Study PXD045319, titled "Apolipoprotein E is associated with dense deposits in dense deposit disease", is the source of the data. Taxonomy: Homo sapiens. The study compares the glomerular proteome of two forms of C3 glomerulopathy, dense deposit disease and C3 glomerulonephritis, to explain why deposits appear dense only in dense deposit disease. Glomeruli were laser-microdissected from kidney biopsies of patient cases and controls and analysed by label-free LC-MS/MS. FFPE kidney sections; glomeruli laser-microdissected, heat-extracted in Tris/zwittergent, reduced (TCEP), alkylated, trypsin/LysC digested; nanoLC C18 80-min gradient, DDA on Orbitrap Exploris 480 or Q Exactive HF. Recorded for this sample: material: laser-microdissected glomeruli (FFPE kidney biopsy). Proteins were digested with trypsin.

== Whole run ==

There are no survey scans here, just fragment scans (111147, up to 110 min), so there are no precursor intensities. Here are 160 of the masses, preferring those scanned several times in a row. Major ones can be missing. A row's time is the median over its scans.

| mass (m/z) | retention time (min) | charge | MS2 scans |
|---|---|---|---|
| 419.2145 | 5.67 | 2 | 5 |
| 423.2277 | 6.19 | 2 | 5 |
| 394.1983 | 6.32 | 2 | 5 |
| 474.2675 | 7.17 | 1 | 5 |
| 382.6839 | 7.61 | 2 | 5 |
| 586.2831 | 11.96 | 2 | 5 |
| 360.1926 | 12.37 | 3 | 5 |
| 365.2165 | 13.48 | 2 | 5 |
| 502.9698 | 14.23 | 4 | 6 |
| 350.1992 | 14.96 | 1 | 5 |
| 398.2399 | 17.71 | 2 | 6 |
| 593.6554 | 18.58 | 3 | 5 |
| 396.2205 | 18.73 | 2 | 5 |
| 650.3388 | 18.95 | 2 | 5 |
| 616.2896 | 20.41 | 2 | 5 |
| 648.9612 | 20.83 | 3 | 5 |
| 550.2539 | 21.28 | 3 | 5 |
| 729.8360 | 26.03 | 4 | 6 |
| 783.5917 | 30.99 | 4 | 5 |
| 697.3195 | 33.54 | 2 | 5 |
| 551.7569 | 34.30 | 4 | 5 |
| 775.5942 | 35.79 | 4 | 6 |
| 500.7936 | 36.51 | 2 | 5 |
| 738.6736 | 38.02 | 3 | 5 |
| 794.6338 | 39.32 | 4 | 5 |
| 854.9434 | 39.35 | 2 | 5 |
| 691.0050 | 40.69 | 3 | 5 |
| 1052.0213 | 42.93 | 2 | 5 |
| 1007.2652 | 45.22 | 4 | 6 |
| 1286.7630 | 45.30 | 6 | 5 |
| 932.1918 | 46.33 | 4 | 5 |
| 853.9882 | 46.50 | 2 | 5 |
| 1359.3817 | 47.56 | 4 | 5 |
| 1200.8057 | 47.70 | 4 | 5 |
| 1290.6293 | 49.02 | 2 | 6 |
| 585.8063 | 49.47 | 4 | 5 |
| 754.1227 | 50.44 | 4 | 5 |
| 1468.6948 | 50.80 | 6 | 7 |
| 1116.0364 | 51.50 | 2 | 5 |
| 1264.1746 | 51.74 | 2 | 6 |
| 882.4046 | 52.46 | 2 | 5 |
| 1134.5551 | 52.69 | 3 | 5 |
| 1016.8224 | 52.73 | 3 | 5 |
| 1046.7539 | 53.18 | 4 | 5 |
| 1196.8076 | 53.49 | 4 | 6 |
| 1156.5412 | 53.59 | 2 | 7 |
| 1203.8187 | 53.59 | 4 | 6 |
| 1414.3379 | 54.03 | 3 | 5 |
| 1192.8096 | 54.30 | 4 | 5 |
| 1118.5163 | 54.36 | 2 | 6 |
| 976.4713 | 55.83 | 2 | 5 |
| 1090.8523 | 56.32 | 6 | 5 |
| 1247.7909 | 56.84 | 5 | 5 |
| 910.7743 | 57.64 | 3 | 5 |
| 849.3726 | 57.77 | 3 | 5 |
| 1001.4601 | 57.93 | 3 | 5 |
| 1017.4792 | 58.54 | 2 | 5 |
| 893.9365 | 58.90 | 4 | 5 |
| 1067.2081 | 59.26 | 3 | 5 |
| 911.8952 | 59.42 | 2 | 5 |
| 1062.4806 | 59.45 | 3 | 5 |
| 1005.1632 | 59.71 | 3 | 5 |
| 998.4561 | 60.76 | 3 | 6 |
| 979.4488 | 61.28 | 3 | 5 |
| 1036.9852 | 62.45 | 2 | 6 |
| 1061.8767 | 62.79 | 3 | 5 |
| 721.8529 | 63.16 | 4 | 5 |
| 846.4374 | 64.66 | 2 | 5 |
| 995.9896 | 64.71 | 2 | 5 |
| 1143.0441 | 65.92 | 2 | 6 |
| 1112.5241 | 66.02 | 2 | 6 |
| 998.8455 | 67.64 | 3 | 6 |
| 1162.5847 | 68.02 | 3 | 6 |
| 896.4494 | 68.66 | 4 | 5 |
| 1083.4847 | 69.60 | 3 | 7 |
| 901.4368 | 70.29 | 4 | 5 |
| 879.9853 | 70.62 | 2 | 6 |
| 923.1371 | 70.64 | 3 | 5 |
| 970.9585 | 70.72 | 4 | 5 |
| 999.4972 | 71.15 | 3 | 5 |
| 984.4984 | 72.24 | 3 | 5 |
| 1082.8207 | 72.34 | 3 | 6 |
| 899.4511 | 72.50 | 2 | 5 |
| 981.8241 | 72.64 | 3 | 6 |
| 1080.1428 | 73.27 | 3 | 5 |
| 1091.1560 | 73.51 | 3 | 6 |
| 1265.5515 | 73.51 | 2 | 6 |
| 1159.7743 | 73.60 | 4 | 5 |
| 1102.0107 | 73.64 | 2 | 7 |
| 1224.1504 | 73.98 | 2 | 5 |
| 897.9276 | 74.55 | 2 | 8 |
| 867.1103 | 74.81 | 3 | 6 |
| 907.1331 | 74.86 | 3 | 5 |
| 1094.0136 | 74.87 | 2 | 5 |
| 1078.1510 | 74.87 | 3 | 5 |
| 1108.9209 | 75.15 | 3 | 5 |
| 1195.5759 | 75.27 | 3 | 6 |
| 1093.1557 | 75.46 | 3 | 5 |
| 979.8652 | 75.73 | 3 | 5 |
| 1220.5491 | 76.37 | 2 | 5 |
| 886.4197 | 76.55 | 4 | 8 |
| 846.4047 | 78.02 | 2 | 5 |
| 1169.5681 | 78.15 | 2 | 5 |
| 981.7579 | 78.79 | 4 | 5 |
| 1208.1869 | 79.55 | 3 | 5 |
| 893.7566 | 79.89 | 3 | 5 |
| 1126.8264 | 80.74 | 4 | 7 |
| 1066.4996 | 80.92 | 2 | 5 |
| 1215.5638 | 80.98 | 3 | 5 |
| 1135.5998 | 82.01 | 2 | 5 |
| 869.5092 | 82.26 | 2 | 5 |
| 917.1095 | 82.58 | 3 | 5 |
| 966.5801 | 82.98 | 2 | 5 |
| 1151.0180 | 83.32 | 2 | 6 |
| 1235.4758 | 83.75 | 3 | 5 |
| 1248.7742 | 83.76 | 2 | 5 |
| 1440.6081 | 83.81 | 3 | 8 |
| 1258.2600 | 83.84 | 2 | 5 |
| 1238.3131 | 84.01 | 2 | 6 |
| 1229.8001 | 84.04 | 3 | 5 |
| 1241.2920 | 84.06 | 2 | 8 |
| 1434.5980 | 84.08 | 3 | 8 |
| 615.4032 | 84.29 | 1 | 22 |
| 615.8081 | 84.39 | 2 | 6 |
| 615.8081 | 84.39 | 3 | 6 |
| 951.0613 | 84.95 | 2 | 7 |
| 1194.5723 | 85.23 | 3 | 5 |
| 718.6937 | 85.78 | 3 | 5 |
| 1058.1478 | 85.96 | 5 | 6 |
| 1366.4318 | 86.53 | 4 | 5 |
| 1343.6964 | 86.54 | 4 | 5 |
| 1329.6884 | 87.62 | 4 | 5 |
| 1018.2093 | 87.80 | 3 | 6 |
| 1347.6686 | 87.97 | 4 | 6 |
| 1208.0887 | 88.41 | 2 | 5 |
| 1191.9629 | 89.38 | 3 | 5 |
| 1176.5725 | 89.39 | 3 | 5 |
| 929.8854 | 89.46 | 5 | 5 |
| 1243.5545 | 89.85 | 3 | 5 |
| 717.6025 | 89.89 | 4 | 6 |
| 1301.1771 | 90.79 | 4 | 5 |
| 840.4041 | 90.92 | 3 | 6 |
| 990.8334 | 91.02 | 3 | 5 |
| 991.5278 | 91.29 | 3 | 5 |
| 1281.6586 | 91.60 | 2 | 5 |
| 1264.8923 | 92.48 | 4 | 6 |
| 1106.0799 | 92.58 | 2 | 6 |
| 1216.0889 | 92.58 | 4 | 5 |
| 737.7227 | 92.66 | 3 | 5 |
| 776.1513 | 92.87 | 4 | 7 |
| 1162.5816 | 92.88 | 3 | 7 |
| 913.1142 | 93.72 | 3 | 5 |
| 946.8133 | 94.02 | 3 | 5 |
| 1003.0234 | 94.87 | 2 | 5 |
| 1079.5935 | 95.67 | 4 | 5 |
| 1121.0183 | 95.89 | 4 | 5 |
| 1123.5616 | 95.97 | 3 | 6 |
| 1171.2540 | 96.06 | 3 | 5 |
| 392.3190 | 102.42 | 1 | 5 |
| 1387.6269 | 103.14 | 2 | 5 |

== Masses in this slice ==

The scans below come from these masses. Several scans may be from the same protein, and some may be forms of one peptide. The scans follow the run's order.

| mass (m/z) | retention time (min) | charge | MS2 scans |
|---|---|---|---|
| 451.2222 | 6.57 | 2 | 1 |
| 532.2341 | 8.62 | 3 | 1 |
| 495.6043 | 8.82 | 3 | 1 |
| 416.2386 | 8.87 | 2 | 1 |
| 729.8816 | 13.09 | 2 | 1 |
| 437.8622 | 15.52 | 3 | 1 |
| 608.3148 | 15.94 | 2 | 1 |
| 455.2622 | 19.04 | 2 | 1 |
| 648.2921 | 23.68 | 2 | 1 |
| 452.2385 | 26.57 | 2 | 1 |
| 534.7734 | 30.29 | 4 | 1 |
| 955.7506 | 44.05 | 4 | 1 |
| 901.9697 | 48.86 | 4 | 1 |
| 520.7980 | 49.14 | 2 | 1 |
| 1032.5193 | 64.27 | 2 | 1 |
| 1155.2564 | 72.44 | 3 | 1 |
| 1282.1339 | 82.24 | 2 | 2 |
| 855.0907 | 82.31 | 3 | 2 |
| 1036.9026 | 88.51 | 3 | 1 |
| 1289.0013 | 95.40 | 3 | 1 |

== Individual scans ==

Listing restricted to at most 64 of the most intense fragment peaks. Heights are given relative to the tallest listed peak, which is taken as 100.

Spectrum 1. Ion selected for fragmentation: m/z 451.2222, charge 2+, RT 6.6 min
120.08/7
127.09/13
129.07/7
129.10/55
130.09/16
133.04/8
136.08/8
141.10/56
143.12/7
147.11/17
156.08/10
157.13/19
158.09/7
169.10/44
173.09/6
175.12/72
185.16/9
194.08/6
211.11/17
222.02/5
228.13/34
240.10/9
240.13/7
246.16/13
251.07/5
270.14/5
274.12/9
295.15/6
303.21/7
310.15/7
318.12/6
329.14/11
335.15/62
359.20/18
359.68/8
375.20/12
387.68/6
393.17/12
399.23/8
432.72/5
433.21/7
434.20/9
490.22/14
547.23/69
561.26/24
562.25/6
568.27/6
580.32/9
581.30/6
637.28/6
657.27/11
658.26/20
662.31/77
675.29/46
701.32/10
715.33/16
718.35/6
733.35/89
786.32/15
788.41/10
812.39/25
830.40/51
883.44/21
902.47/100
Assigned peaks:
- 733.35: y7
- 662.31: y6
- 175.12: y1
- 141.10: a2
- 830.40: y8
- 169.10: b2
- 812.39: y8-18
- 561.26: y5
- 490.22: y4
- 246.16: y2
- 375.20: y3
- 240.13: b3
- 158.09: y1-17
- 270.14: internal-PAT
Best candidate: APATADEAR (0.99)

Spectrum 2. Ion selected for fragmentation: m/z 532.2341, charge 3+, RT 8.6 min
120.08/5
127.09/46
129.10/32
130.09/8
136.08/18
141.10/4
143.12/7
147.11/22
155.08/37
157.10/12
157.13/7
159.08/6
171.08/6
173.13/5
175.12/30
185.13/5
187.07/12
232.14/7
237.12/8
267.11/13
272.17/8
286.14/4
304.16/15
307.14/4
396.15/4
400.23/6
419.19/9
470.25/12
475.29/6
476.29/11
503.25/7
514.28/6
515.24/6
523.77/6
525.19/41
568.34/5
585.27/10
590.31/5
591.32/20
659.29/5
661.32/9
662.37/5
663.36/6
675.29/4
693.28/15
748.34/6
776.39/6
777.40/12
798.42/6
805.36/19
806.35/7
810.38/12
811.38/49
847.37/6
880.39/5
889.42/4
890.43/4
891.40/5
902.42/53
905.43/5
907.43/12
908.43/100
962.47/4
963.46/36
Assigned peaks:
- 902.42: y8
- 525.19: b4
- 175.12: y1
- 805.36: y7
- 136.08: imm(Y)
- 693.28: b6
- 267.11: b2
- 470.25: y4
- 585.27: y5
- 232.14: y2
- 847.37: b8
- 748.34: y6
- 396.15: b3
Best candidate: HEEQ(+0.98)PAPGYDTHGR (0.98)

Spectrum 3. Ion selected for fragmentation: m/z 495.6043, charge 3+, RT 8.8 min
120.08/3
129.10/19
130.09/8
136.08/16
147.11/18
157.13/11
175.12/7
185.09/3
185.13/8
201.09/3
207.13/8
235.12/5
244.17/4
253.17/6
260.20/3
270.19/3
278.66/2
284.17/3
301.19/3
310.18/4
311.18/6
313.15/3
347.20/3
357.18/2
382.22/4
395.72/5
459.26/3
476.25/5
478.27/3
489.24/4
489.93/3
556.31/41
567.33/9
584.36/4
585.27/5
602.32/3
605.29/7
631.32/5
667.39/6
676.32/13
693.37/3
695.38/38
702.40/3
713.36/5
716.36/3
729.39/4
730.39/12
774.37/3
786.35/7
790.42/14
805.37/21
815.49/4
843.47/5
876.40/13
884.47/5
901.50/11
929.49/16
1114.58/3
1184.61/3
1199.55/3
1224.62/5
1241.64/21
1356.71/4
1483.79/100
Assigned peaks:
- 556.31: y6
- 695.38: b6
- 1241.64: b12
- 129.10: y1-18
- 147.11: y1
- 929.49: b8
- 790.42: y8
- 901.50: a8
- 567.33: b5
- 130.09: y1-17
- 175.12: b3-18^2
- 667.39: a6
- 253.17: b2-17
- 395.72: y8^2
- 1224.62: b12-17
- 244.17: y2
- 478.27: b4-18
- 301.19: y3
- 459.26: y5
- 1184.61: b11
- 693.37: y7
- 270.19: b2
- 489.93: prec-17^3
- 313.15: internal-PSAG
- 284.17: b5^2
- 278.66: y6^2
Best candidate: LRPEAQPHPSAGPK (0.99)

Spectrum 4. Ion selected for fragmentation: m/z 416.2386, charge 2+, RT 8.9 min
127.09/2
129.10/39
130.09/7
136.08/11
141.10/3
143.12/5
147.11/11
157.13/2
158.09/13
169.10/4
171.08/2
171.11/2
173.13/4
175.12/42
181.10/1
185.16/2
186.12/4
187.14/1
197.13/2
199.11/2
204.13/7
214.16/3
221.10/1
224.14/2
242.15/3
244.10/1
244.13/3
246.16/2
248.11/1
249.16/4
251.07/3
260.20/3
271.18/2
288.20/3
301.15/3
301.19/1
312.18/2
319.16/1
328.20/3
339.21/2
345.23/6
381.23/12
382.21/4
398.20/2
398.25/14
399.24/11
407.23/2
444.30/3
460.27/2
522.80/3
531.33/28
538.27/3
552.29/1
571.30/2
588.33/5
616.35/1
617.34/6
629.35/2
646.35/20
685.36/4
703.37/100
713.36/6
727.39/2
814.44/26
Assigned peaks:
- 703.37: y7
- 175.12: y1
- 531.33: y5
- 646.35: y6
- 158.09: y1-17
- 345.23: y3
- 143.12: internal-GL-28
- 685.36: y7-18
- 186.12: b2
- 169.10: b2-17
- 444.30: y4
- 328.20: y3-17
- 288.20: y2
- 244.13: b5^2
- 301.15: b3
- 407.23: prec-18^2
- 271.18: y2-17
- 171.11: internal-GL
Best candidate: KGDSVGLR (0.99)

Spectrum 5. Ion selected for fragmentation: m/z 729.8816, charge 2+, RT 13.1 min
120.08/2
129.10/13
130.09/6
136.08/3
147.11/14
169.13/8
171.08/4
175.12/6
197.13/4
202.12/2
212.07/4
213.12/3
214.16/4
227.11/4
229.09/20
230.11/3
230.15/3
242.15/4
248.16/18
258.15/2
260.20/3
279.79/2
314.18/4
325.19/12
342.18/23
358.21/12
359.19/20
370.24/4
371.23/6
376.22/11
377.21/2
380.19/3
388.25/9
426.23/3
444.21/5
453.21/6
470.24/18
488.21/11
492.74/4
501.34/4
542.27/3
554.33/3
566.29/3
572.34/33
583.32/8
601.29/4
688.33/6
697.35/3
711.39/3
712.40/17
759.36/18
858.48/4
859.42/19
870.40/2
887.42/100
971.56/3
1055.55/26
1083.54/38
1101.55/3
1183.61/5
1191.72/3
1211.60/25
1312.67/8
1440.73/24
Assigned peaks:
- 887.42: b8
- 1083.54: b10
- 572.34: y5
- 1055.55: a10
- 1211.60: b11
- 359.19: y3-17
- 859.42: a8
- 248.16: y2
- 759.36: b7
- 147.11: y1
- 129.10: y1-18
- 325.19: internal-QPV
- 358.21: y3-18
- 488.21: b4
- 376.22: y3
- 169.13: internal-PV-28
- 688.33: b6
- 130.09: y1-17
- 1183.61: a11
- 444.21: b8^2
- 197.13: internal-PV
- 601.29: b5
- 492.74: b9^2
- 227.11: b2-17
- 858.48: y8
- 554.33: y5-18
- 971.56: y9
- 230.11: internal-QT
- 230.15: y2-18
- 542.27: b10^2
- 380.19: b7^2
- 202.12: internal-QT-28
- 377.21: y7-18^2
- 870.40: b8-17
Best candidate: SREDLSAQPVQTK (0.99)

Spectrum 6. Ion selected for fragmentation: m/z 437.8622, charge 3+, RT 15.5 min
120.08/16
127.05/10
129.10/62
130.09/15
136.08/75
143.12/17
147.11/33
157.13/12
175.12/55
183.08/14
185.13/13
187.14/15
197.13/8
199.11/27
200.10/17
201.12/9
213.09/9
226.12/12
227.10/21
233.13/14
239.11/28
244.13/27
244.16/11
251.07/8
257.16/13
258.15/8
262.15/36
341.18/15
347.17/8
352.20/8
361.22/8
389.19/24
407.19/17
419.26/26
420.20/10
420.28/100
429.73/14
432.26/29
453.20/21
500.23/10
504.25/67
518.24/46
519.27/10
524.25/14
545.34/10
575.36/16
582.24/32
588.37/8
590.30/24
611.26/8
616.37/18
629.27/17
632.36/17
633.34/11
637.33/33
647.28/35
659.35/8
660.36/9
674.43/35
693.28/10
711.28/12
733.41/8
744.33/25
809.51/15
Assigned peaks:
- 136.08: imm(Y)
- 504.25: b4
- 175.12: y1
- 518.24: y4-64
- 647.28: y5-64
- 582.24: y4
- 244.13: b2
- 744.33: y6-64
- 227.10: y3^2
- 453.20: y3
- 341.18: b3
- 226.12: b2-18
- 711.28: y5
- 693.28: y5-18
Best candidate: KDPYPEEM(+15.99)MR (0.55); alternatively KDPYPEEMM(+15.99)R (0.40)
Localization is not certain.

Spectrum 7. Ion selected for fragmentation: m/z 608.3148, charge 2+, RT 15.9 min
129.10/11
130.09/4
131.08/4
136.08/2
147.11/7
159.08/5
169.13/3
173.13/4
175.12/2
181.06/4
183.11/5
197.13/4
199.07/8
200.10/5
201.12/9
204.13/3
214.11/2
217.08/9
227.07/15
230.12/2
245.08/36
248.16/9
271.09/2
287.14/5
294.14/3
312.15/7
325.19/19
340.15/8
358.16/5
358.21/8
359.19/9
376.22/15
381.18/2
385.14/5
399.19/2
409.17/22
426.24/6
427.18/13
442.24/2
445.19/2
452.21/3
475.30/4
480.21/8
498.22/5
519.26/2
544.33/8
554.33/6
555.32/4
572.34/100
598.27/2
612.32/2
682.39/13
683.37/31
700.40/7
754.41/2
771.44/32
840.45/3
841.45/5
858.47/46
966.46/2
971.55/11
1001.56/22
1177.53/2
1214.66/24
Relative to scan 5, this peptide measures about 243.13 Da lighter. The peaks in common include scan 5's y1, y2, y3, y5, y8 and y9. Shifted by that mass: scan 5's b4 to 245.08 (b2 here), b5 to 358.16 (b3 here), b6 to 445.19 (b4 here).
Assigned peaks:
- 572.34: y5
- 858.47: y8
- 245.08: b2
- 771.44: y7
- 683.37: y6-17
- 325.19: internal-QPV
- 227.07: b2-18
- 376.22: y3
- 427.18: b4-18
- 682.39: y6-18
- 971.55: y9
- 129.10: y1-18
- 359.19: y3-17
- 248.16: y2
- 201.12: internal-LS
- 217.08: a2
- 340.15: b3-18
- 358.21: y3-18
- 700.40: y6
- 147.11: y1
- 426.24: internal-PVQT
- 554.33: y5-18
- 498.22: b5-18
- 159.08: internal-SA
- 200.10: internal-AQ
- 358.16: b3
- 841.45: y8-17
- 183.11: internal-LS-18
- 287.14: internal-SAQ
- 130.09: y1-17
- 197.13: internal-PV
- 173.13: internal-LS-28
- 131.08: internal-SA-28
- 555.32: y5-17
- 169.13: internal-PV-28
- 840.45: y8-18
- 445.19: b4
- 754.41: y7-17
- 230.12: internal-QT
Best candidate: EDLSAQPVQTK (0.99)

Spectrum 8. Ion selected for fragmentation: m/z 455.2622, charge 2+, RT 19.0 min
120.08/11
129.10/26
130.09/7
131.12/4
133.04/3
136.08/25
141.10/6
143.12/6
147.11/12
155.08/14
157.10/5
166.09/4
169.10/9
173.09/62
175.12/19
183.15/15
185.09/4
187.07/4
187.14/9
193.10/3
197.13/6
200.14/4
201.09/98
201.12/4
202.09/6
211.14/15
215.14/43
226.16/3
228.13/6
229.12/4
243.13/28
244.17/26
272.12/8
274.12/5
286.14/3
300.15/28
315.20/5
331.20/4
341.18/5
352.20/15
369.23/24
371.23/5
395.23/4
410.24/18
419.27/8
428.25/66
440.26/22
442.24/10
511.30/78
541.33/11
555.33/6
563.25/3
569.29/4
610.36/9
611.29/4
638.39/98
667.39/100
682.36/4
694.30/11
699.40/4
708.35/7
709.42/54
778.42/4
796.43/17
Assigned peaks:
- 667.39: y7
- 511.30: y5
- 215.14: a2
- 243.13: b2
- 300.15: b3
- 369.23: y3
- 440.26: y4
- 175.12: y1
- 796.43: y8
- 352.20: y3-17
- 610.36: y6
- 228.13: internal-GVA
- 778.42: y8-18
- 286.14: internal-EGV
Best candidate: LEGVAAPPR (0.99)
Another precursor seems to contribute: AEAPLPSPK [z=2] - y1 147.11, b2 201.09, y2 244.17, b3 272.12, y3 331.20, y4 428.25, y5 541.33, y6 638.39, y7 709.42

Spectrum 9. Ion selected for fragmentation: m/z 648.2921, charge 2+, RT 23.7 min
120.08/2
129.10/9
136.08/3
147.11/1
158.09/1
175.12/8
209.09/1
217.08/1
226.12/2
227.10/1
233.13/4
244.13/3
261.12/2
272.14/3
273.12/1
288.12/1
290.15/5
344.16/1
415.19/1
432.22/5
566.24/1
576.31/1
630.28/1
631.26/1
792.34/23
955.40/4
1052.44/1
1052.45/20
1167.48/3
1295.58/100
Assigned peaks:
- 1295.58: prec
- 792.34: y6
- 1052.45: y8
- 175.12: y1
- 955.40: y7
- 1167.48: y9
- 136.08: imm(Y)
- 244.13: b2
- 226.12: b2-18
- 227.10: b2-17
- 566.24: y4
- 158.09: y1-17
Best candidate: KDPYPEEMMR (0.99)

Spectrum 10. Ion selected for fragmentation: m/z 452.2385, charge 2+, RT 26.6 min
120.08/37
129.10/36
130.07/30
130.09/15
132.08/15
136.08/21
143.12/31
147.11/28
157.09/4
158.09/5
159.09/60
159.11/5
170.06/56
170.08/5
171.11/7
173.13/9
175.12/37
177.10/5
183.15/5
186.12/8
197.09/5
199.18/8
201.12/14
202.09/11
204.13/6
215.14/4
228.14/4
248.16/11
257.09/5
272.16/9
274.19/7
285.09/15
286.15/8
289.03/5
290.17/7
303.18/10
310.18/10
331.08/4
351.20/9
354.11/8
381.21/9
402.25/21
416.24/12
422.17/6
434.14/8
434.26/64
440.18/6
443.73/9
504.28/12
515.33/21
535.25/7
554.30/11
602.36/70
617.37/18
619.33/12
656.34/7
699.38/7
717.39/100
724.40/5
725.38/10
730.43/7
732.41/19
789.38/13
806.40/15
Assigned peaks:
- 717.39: y6
- 602.36: y5
- 159.09: imm(W)
- 175.12: y1
- 515.33: y4
- 402.25: y3
- 303.18: y2
- 443.73: prec-17^2
- 286.15: y2-17
- 699.38: y6-18
- 158.09: y1-17
Best candidate: WDSLVQR (0.99)

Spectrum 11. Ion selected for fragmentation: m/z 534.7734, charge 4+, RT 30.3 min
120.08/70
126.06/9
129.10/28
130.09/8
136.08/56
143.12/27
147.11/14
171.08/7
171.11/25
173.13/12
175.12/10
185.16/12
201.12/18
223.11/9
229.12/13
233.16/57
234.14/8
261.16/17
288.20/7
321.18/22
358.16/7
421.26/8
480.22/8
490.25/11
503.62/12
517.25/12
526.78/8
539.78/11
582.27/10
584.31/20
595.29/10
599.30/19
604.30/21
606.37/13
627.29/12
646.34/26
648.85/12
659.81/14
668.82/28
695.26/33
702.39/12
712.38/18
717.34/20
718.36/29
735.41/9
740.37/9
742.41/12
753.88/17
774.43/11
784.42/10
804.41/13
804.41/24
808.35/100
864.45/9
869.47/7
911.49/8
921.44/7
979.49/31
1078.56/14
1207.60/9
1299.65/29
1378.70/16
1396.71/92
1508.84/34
Assigned peaks:
- 1396.71: y13
- 120.08: imm(F)
- 1299.65: y12
- 129.10: y1-18
- 646.34: y6
- 321.18: y3
- 604.30: b11-18^2
- 599.30: a5
- 712.38: a6
- 1378.70: y13-18
- 147.11: y1
- 627.29: b5
- 774.43: y7
- 740.37: b6
- 911.49: y8
- 234.14: y2
- 130.09: y1-17
Best candidate: FNHN(+0.98)LLPSETAHKPDLSSK (0.50); alternatively FN(+0.98)HNLLPSETAHKPDLSSK (0.45)
Localization is not certain.

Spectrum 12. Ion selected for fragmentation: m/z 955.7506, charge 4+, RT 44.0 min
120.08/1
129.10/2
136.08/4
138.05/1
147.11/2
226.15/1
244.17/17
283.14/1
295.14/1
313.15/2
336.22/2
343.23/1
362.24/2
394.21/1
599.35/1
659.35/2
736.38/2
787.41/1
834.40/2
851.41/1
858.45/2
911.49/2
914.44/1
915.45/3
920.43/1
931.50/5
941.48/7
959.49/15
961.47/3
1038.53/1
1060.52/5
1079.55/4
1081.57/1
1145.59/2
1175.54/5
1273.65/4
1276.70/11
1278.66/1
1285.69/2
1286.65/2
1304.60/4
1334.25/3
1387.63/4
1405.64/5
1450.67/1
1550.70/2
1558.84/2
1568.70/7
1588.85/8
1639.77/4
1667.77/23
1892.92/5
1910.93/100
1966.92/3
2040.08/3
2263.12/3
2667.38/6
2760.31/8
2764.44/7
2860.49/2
Assigned peaks:
- 959.49: b8
- 1276.70: y12
- 1588.85: y15
- 941.48: b8-18
- 2764.44: y26
- 2667.38: y25
- 931.50: a8
- 136.08: imm(Y)
- 2263.12: y21
- 858.45: b7
- 129.10: y1-18
- 659.35: b5
- 1285.69: y24^2
- 313.15: internal-PSQ
- 147.11: y1
- 1038.53: b9-18
- 295.14: internal-PSQ-18
- 787.41: b6
- 599.35: internal-PPPPPL
- 394.21: b6^2
Best candidate: RYEPIQATPPPPPLPSQYAQPSQPVTSASLHIHSK (0.90)

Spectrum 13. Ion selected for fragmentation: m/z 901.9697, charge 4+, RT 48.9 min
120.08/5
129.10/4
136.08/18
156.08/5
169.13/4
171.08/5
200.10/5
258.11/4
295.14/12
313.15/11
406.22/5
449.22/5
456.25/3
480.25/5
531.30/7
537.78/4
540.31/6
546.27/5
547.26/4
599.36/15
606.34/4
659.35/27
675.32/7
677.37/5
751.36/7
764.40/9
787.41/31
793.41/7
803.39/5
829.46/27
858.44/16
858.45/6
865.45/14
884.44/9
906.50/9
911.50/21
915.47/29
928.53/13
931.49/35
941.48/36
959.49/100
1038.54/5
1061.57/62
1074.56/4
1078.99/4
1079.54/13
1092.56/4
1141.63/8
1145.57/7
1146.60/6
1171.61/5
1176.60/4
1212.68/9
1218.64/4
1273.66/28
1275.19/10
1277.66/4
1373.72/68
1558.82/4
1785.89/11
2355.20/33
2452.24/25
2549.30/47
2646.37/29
Compared with scan 12, the neutral mass is about 215.12 Da lighter. The peaks in common include scan 12's b5, b6, b7 and b8. Moved by the same mass: scan 12's y12 to 1061.57 (y10 here), y15 to 1373.72 (y13 here), y25 to 2452.24 (y23 here), y26 to 2549.30 (y24 here).
Assigned peaks:
- 959.49: b8
- 1373.72: y13
- 1061.57: y10
- 2549.30: y24
- 941.48: b8-18
- 931.49: a8
- 2355.20: y22
- 787.41: b6
- 2646.37: y25
- 659.35: b5
- 2452.24: y23
- 136.08: y3^3
- 599.36: internal-PPPPPL
- 865.45: y8
- 295.14: internal-PSQ-18
- 313.15: internal-PSQ
- 764.40: y7
- 531.30: y10^2
- 858.45: b7
- 480.25: b8^2
- 1171.61: y11-18
- 449.22: b3
- 200.10: internal-QA
- 677.37: y6
- 546.27: b4
- 406.22: y3
- 1038.54: b9-18
- 156.08: y1
- 606.34: y5
Best candidate: RYEPIQATPPPPPLPSQYAQPSQPVTSASLHIH (0.99)

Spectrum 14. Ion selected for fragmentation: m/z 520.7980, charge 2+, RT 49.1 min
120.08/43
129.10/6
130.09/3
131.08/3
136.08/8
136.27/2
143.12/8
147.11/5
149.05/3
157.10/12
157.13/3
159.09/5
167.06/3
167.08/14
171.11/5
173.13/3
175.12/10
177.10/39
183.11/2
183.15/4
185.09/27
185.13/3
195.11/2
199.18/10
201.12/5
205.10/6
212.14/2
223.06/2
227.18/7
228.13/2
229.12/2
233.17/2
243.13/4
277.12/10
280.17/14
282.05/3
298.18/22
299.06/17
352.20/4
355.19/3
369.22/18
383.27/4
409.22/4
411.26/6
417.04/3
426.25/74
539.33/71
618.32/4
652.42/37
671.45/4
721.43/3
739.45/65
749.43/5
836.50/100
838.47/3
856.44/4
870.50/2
Assigned peaks:
- 836.50: y8
- 426.25: y4
- 539.33: y5
- 739.45: y7
- 120.08: imm(F)
- 177.10: a2
- 652.42: y6
- 185.09: internal-PS
- 298.18: internal-PSI
- 369.22: y3
- 280.17: internal-PSI-18
- 167.08: internal-PS-18
- 157.10: internal-PS-28
- 199.18: internal-IL-28
- 175.12: y1
- 143.12: internal-LG-28
- 227.18: internal-IL
- 205.10: b2
- 411.26: internal-PSIL
- 201.12: internal-SI
- 171.11: internal-LG
- 409.22: y4-17
- 352.20: y3-17
- 173.13: internal-SI-28
- 721.43: y7-18
- 183.11: internal-SI-18
- 195.11: internal-PP
Best candidate: GFPSILGPPR (0.99)

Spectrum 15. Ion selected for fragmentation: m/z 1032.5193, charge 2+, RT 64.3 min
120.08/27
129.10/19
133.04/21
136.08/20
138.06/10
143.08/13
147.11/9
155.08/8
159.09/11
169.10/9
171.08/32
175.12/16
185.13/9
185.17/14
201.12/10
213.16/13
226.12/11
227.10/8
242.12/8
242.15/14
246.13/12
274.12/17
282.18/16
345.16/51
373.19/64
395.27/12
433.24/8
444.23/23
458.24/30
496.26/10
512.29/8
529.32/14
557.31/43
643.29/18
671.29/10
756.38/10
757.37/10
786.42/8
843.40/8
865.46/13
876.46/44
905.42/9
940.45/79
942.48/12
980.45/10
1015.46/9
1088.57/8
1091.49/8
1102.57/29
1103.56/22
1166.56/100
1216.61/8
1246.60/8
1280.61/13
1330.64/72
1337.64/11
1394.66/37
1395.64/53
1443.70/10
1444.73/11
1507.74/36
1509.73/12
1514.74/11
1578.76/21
Assigned peaks:
- 1166.56: y9
- 940.45: y7
- 1330.64: y12-64
- 373.19: b3
- 345.16: internal-C(+57.02)LA
- 557.31: b5
- 1394.66: y12
- 1507.74: y13
- 444.23: internal-VC(+57.02)LA
- 133.04: imm(C(cam))
- 1578.76: y14
- 136.08: imm(Y)
- 129.10: y1-18
- 643.29: y4
- 185.17: a2
- 529.32: a5
- 242.15: internal-AIG
- 213.16: b2
- 1280.61: y10
- 159.09: imm(W)
- 1337.64: y11
- 496.26: y3
- 756.38: y5
- 147.11: y1
- 843.40: y6
- 1216.61: y10-64
Best candidate: LVC(+57.02)LAIGGNPEPSLM(+15.99)WYK (0.99)

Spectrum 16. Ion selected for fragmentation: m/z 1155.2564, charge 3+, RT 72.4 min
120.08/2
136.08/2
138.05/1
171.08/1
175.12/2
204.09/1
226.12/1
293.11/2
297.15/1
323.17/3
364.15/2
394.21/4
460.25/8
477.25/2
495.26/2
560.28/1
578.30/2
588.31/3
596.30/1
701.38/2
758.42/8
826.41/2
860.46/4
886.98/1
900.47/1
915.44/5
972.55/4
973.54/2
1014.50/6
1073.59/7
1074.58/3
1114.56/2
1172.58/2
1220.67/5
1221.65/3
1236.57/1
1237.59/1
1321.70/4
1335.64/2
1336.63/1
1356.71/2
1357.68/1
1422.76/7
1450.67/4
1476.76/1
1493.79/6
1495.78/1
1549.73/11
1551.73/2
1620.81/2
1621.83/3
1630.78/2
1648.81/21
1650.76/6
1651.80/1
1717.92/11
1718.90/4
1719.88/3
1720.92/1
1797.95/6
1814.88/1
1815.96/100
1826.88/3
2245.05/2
Assigned peaks:
- 1815.96: y17
- 1648.81: b15
- 1549.73: b14
- 758.42: y7
- 460.25: y4
- 1073.59: y10
- 1422.76: y13
- 1797.95: y17-18
- 1493.79: y14
- 1220.67: y11
- 1450.67: b13
- 1321.70: y12
- 394.21: internal-PPQA
- 972.55: y9
- 1718.90: y16
- 588.31: y5
- 323.17: internal-PPQ
- 1621.83: y15
- 495.26: internal-PPQAT
- 364.15: b3
- 1630.78: b15-18
- 293.11: b2
- 136.08: imm(Y)
- 175.12: y1
- 1335.64: b12
- 120.08: imm(F)
- 1620.81: a15
- 1237.59: b23-18^2
- 1476.76: y14-17
- 1236.57: b11
- 297.15: internal-PQA
- 1357.68: y25-18^2
- 226.12: internal-PQ
Best candidate: YEALGTPGFHYVDVVPPQATTFTLTGLQPSTR (0.99)

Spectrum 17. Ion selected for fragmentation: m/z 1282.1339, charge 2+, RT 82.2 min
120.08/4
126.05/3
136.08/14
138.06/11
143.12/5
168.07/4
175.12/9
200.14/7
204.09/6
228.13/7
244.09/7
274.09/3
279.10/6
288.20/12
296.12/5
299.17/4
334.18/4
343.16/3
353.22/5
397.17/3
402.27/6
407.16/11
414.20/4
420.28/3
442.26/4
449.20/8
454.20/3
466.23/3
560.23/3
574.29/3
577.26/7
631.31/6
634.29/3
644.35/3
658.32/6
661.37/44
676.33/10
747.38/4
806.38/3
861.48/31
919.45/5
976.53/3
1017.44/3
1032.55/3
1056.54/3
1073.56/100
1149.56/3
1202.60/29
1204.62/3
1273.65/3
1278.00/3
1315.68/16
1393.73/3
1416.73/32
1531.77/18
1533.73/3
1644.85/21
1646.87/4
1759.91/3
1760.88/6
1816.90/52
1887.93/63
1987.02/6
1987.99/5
Assigned peaks:
- 1073.56: y9
- 1887.93: y17
- 1816.90: y16
- 661.37: y5
- 1416.73: y12
- 861.48: y7
- 1202.60: y10
- 1644.85: y14
- 1531.77: y13
- 1315.68: y11
- 136.08: imm(Y)
- 288.20: y2
- 407.16: internal-YDQ
- 676.33: b6
- 175.12: y1
- 449.20: b4
- 200.14: internal-QV-28
- 577.26: b5
- 244.09: internal-DQ
- 228.13: internal-QV
- 658.32: b6-18
- 279.10: internal-YD
- 1987.02: y18
- 143.12: a2
- 747.38: b7
- 299.17: internal-QVA
- 334.18: b3
- 414.20: internal-DQVA
- 120.08: imm(F)
- 560.23: b5-17
- 1056.54: y9-17
- 644.35: y5-17
- 976.53: y8
Best candidate: GIYDQVAGDLDTLEPDSLPFELR (0.99)

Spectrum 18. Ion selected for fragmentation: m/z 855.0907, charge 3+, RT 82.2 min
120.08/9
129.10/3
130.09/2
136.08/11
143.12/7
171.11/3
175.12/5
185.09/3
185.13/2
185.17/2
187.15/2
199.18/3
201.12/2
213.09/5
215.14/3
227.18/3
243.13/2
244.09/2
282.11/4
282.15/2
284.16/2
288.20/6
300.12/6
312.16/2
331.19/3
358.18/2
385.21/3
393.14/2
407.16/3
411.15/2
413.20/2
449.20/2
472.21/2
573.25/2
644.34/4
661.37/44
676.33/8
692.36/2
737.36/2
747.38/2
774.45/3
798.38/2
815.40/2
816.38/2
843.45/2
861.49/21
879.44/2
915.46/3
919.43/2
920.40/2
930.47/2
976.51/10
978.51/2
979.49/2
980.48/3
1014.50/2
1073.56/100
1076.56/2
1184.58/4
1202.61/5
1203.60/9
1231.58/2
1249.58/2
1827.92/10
The same neutral mass as scan 17, in a different charge state and at about the same time. Recurring here: scan 17's b7, y1, y2, y5, y7, y8, y9 and y10.
Assigned peaks:
- 1073.56: y9
- 661.37: y5
- 861.49: y7
- 136.08: imm(Y)
- 976.51: y8
- 120.08: imm(F)
- 676.33: b6
- 143.12: a2
- 300.12: internal-PDS
- 288.20: y2
- 213.09: internal-PD
- 1202.61: y10
- 175.12: y1
- 644.34: y5-17
- 282.11: internal-PDS-18
- 1184.58: y10-18
- 185.09: internal-PD-28
- 171.11: b2
- 331.19: y5^2
- 215.14: internal-TL
- 407.16: internal-YDQ
- 774.45: y6
- 449.20: b4
- 187.15: internal-TL-28
- 1014.50: b10-18
- 244.09: internal-DQ
- 747.38: b7
- 201.12: internal-SL
- 243.13: internal-LE
- 413.20: internal-PDSL
- 919.43: b9
Best candidate: GIYDQVAGDLDTLEPDSLPFELR (0.99)

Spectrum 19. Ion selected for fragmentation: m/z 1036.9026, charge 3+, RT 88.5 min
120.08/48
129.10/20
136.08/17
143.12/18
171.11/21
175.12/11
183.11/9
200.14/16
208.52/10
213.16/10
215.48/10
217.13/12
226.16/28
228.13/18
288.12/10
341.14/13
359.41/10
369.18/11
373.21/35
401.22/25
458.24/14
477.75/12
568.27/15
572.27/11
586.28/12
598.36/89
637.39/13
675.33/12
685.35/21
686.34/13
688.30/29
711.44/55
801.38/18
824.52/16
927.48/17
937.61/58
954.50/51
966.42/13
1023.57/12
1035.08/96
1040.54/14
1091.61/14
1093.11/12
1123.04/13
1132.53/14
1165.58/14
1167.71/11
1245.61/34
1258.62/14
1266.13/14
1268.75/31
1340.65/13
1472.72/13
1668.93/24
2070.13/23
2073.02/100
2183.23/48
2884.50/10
Assigned peaks:
- 2073.02: b19
- 1035.08: y18^2
- 598.36: y5
- 937.61: y8
- 711.44: y6
- 120.08: imm(F)
- 373.21: y3
- 1268.75: y11
- 688.30: internal-PFK(+27.99)GDD
- 226.16: internal-PK
- 401.22: internal-PFK(+27.99)
- 1668.93: y15
- 171.11: b2
- 685.35: b7
- 129.10: y1-18
- 143.12: a2
- 228.13: internal-QV
- 927.48: b9
- 824.52: y7
- 200.14: internal-QV-28
- 568.27: b6-18
- 1091.61: y19^2
- 458.24: internal-PFK(+27.99)G
- 586.28: b6
- 1167.71: y10
- 213.16: internal-VL
Best candidate: VAEGTQVLELPFK(+27.99)GDDITMVLILPKPEK (0.85)

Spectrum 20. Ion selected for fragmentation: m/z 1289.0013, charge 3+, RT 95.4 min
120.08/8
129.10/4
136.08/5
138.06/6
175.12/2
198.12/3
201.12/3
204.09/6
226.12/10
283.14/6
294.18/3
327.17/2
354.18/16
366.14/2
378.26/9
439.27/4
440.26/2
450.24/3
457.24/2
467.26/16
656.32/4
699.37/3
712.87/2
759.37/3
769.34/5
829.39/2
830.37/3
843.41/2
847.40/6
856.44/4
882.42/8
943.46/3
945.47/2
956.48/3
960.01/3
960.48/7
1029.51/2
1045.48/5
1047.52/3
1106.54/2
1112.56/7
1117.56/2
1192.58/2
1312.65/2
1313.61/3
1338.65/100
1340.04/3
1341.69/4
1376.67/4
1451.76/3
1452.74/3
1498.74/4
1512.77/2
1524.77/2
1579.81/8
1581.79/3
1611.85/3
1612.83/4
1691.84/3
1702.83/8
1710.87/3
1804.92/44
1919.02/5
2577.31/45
Assigned peaks:
- 1338.65: y11
- 1804.92: y16
- 354.18: internal-PQGA
- 467.26: internal-PQGAI
- 226.12: internal-PQ
- 120.08: imm(F)
- 1702.83: b18-18
- 1579.81: y14
- 960.48: b10
- 1112.56: y9
- 283.14: internal-PQG
- 847.40: b9
- 136.08: imm(Y)
- 1376.67: b14
- 129.10: y1-18
- 294.18: y2
- 1047.52: b11
- 699.37: y5
- 943.46: b10-17
- 1451.76: y12
- 1452.74: y27^2
- 830.37: b9-17
- 956.48: y7
- 201.12: internal-LS
- 198.12: internal-PQ-28
- 457.24: y3
- 1029.51: b11-18
- 829.39: b9-18
Best candidate: GIFNSN(+0.98)GGVLSSIETGVSIIIPQGAIPEGVEQEIYFK via the M+1 peak (0.90)

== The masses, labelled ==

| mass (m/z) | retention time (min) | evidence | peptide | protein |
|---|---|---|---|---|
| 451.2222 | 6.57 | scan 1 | APATADEAR | SLCO2A1 |
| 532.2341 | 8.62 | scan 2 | HEEQ(+0.98)PAPGYDTHGR | TJP1 |
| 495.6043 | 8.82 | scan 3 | LRPEAQPHPSAGPK | TJP1 |
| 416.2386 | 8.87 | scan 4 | KGDSVGLR | TJP1 (or a close relative) |
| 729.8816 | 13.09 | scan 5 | SREDLSAQPVQTK | TJP1 |
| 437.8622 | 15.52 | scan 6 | KDPYPEEM(+15.99)MR (site uncertain) | TJP1 |
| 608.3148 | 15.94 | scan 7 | EDLSAQPVQTK | TJP1 |
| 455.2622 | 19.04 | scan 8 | LEGVAAPPR | NPHS1 |
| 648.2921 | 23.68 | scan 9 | KDPYPEEMMR | TJP1 |
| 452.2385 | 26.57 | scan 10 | WDSLVQR | UTRN |
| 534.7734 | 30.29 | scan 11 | FNHN(+0.98)LLPSETAHKPDLSSK (site uncertain) | TJP1 |
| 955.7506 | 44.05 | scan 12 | RYEPIQATPPPPPLPSQYAQPSQPVTSASLHIHSK | TJP1 |
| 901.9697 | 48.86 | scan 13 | RYEPIQATPPPPPLPSQYAQPSQPVTSASLHIH | TJP1 |
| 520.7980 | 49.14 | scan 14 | GFPSILGPPR | ARHGEF12 |
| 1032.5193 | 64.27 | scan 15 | LVC(+57.02)LAIGGNPEPSLM(+15.99)WYK | NPHS1 |
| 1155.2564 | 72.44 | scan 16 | YEALGTPGFHYVDVVPPQATTFTLTGLQPSTR | NPHS1 |
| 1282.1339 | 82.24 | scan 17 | GIYDQVAGDLDTLEPDSLPFELR | NPHS1 |
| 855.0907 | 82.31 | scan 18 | GIYDQVAGDLDTLEPDSLPFELR | NPHS1 |
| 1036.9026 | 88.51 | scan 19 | VAEGTQVLELPFK(+27.99)GDDITMVLILPKPEK | SERPINC1 |
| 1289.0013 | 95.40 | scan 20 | GIFNSN(+0.98)GGVLSSIETGVSIIIPQGAIPEGVEQEIYFK via the M+1 peak | TJP1 |

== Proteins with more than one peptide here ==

- Scans 2, 3, 4, 5, 6, 7, 9, 11, 12, 13 and 20: 10 peptides of Tight junction protein 1 (TJP1, Q07157). These scans cover residues 429-436, 617-629, 1005-1014, 1157-1184, 1418-1452, 1548-1566 and 1638-1674 of its 1748 residues. 1 of the peptides could also come from a close relative.
- Scans 8, 15, 16, 17 and 18: 4 peptides of Nephrin (NPHS1, O60500). These scans cover residues 463-480, 587-595, 977-1008 and 1215-1237 of its 1241 residues.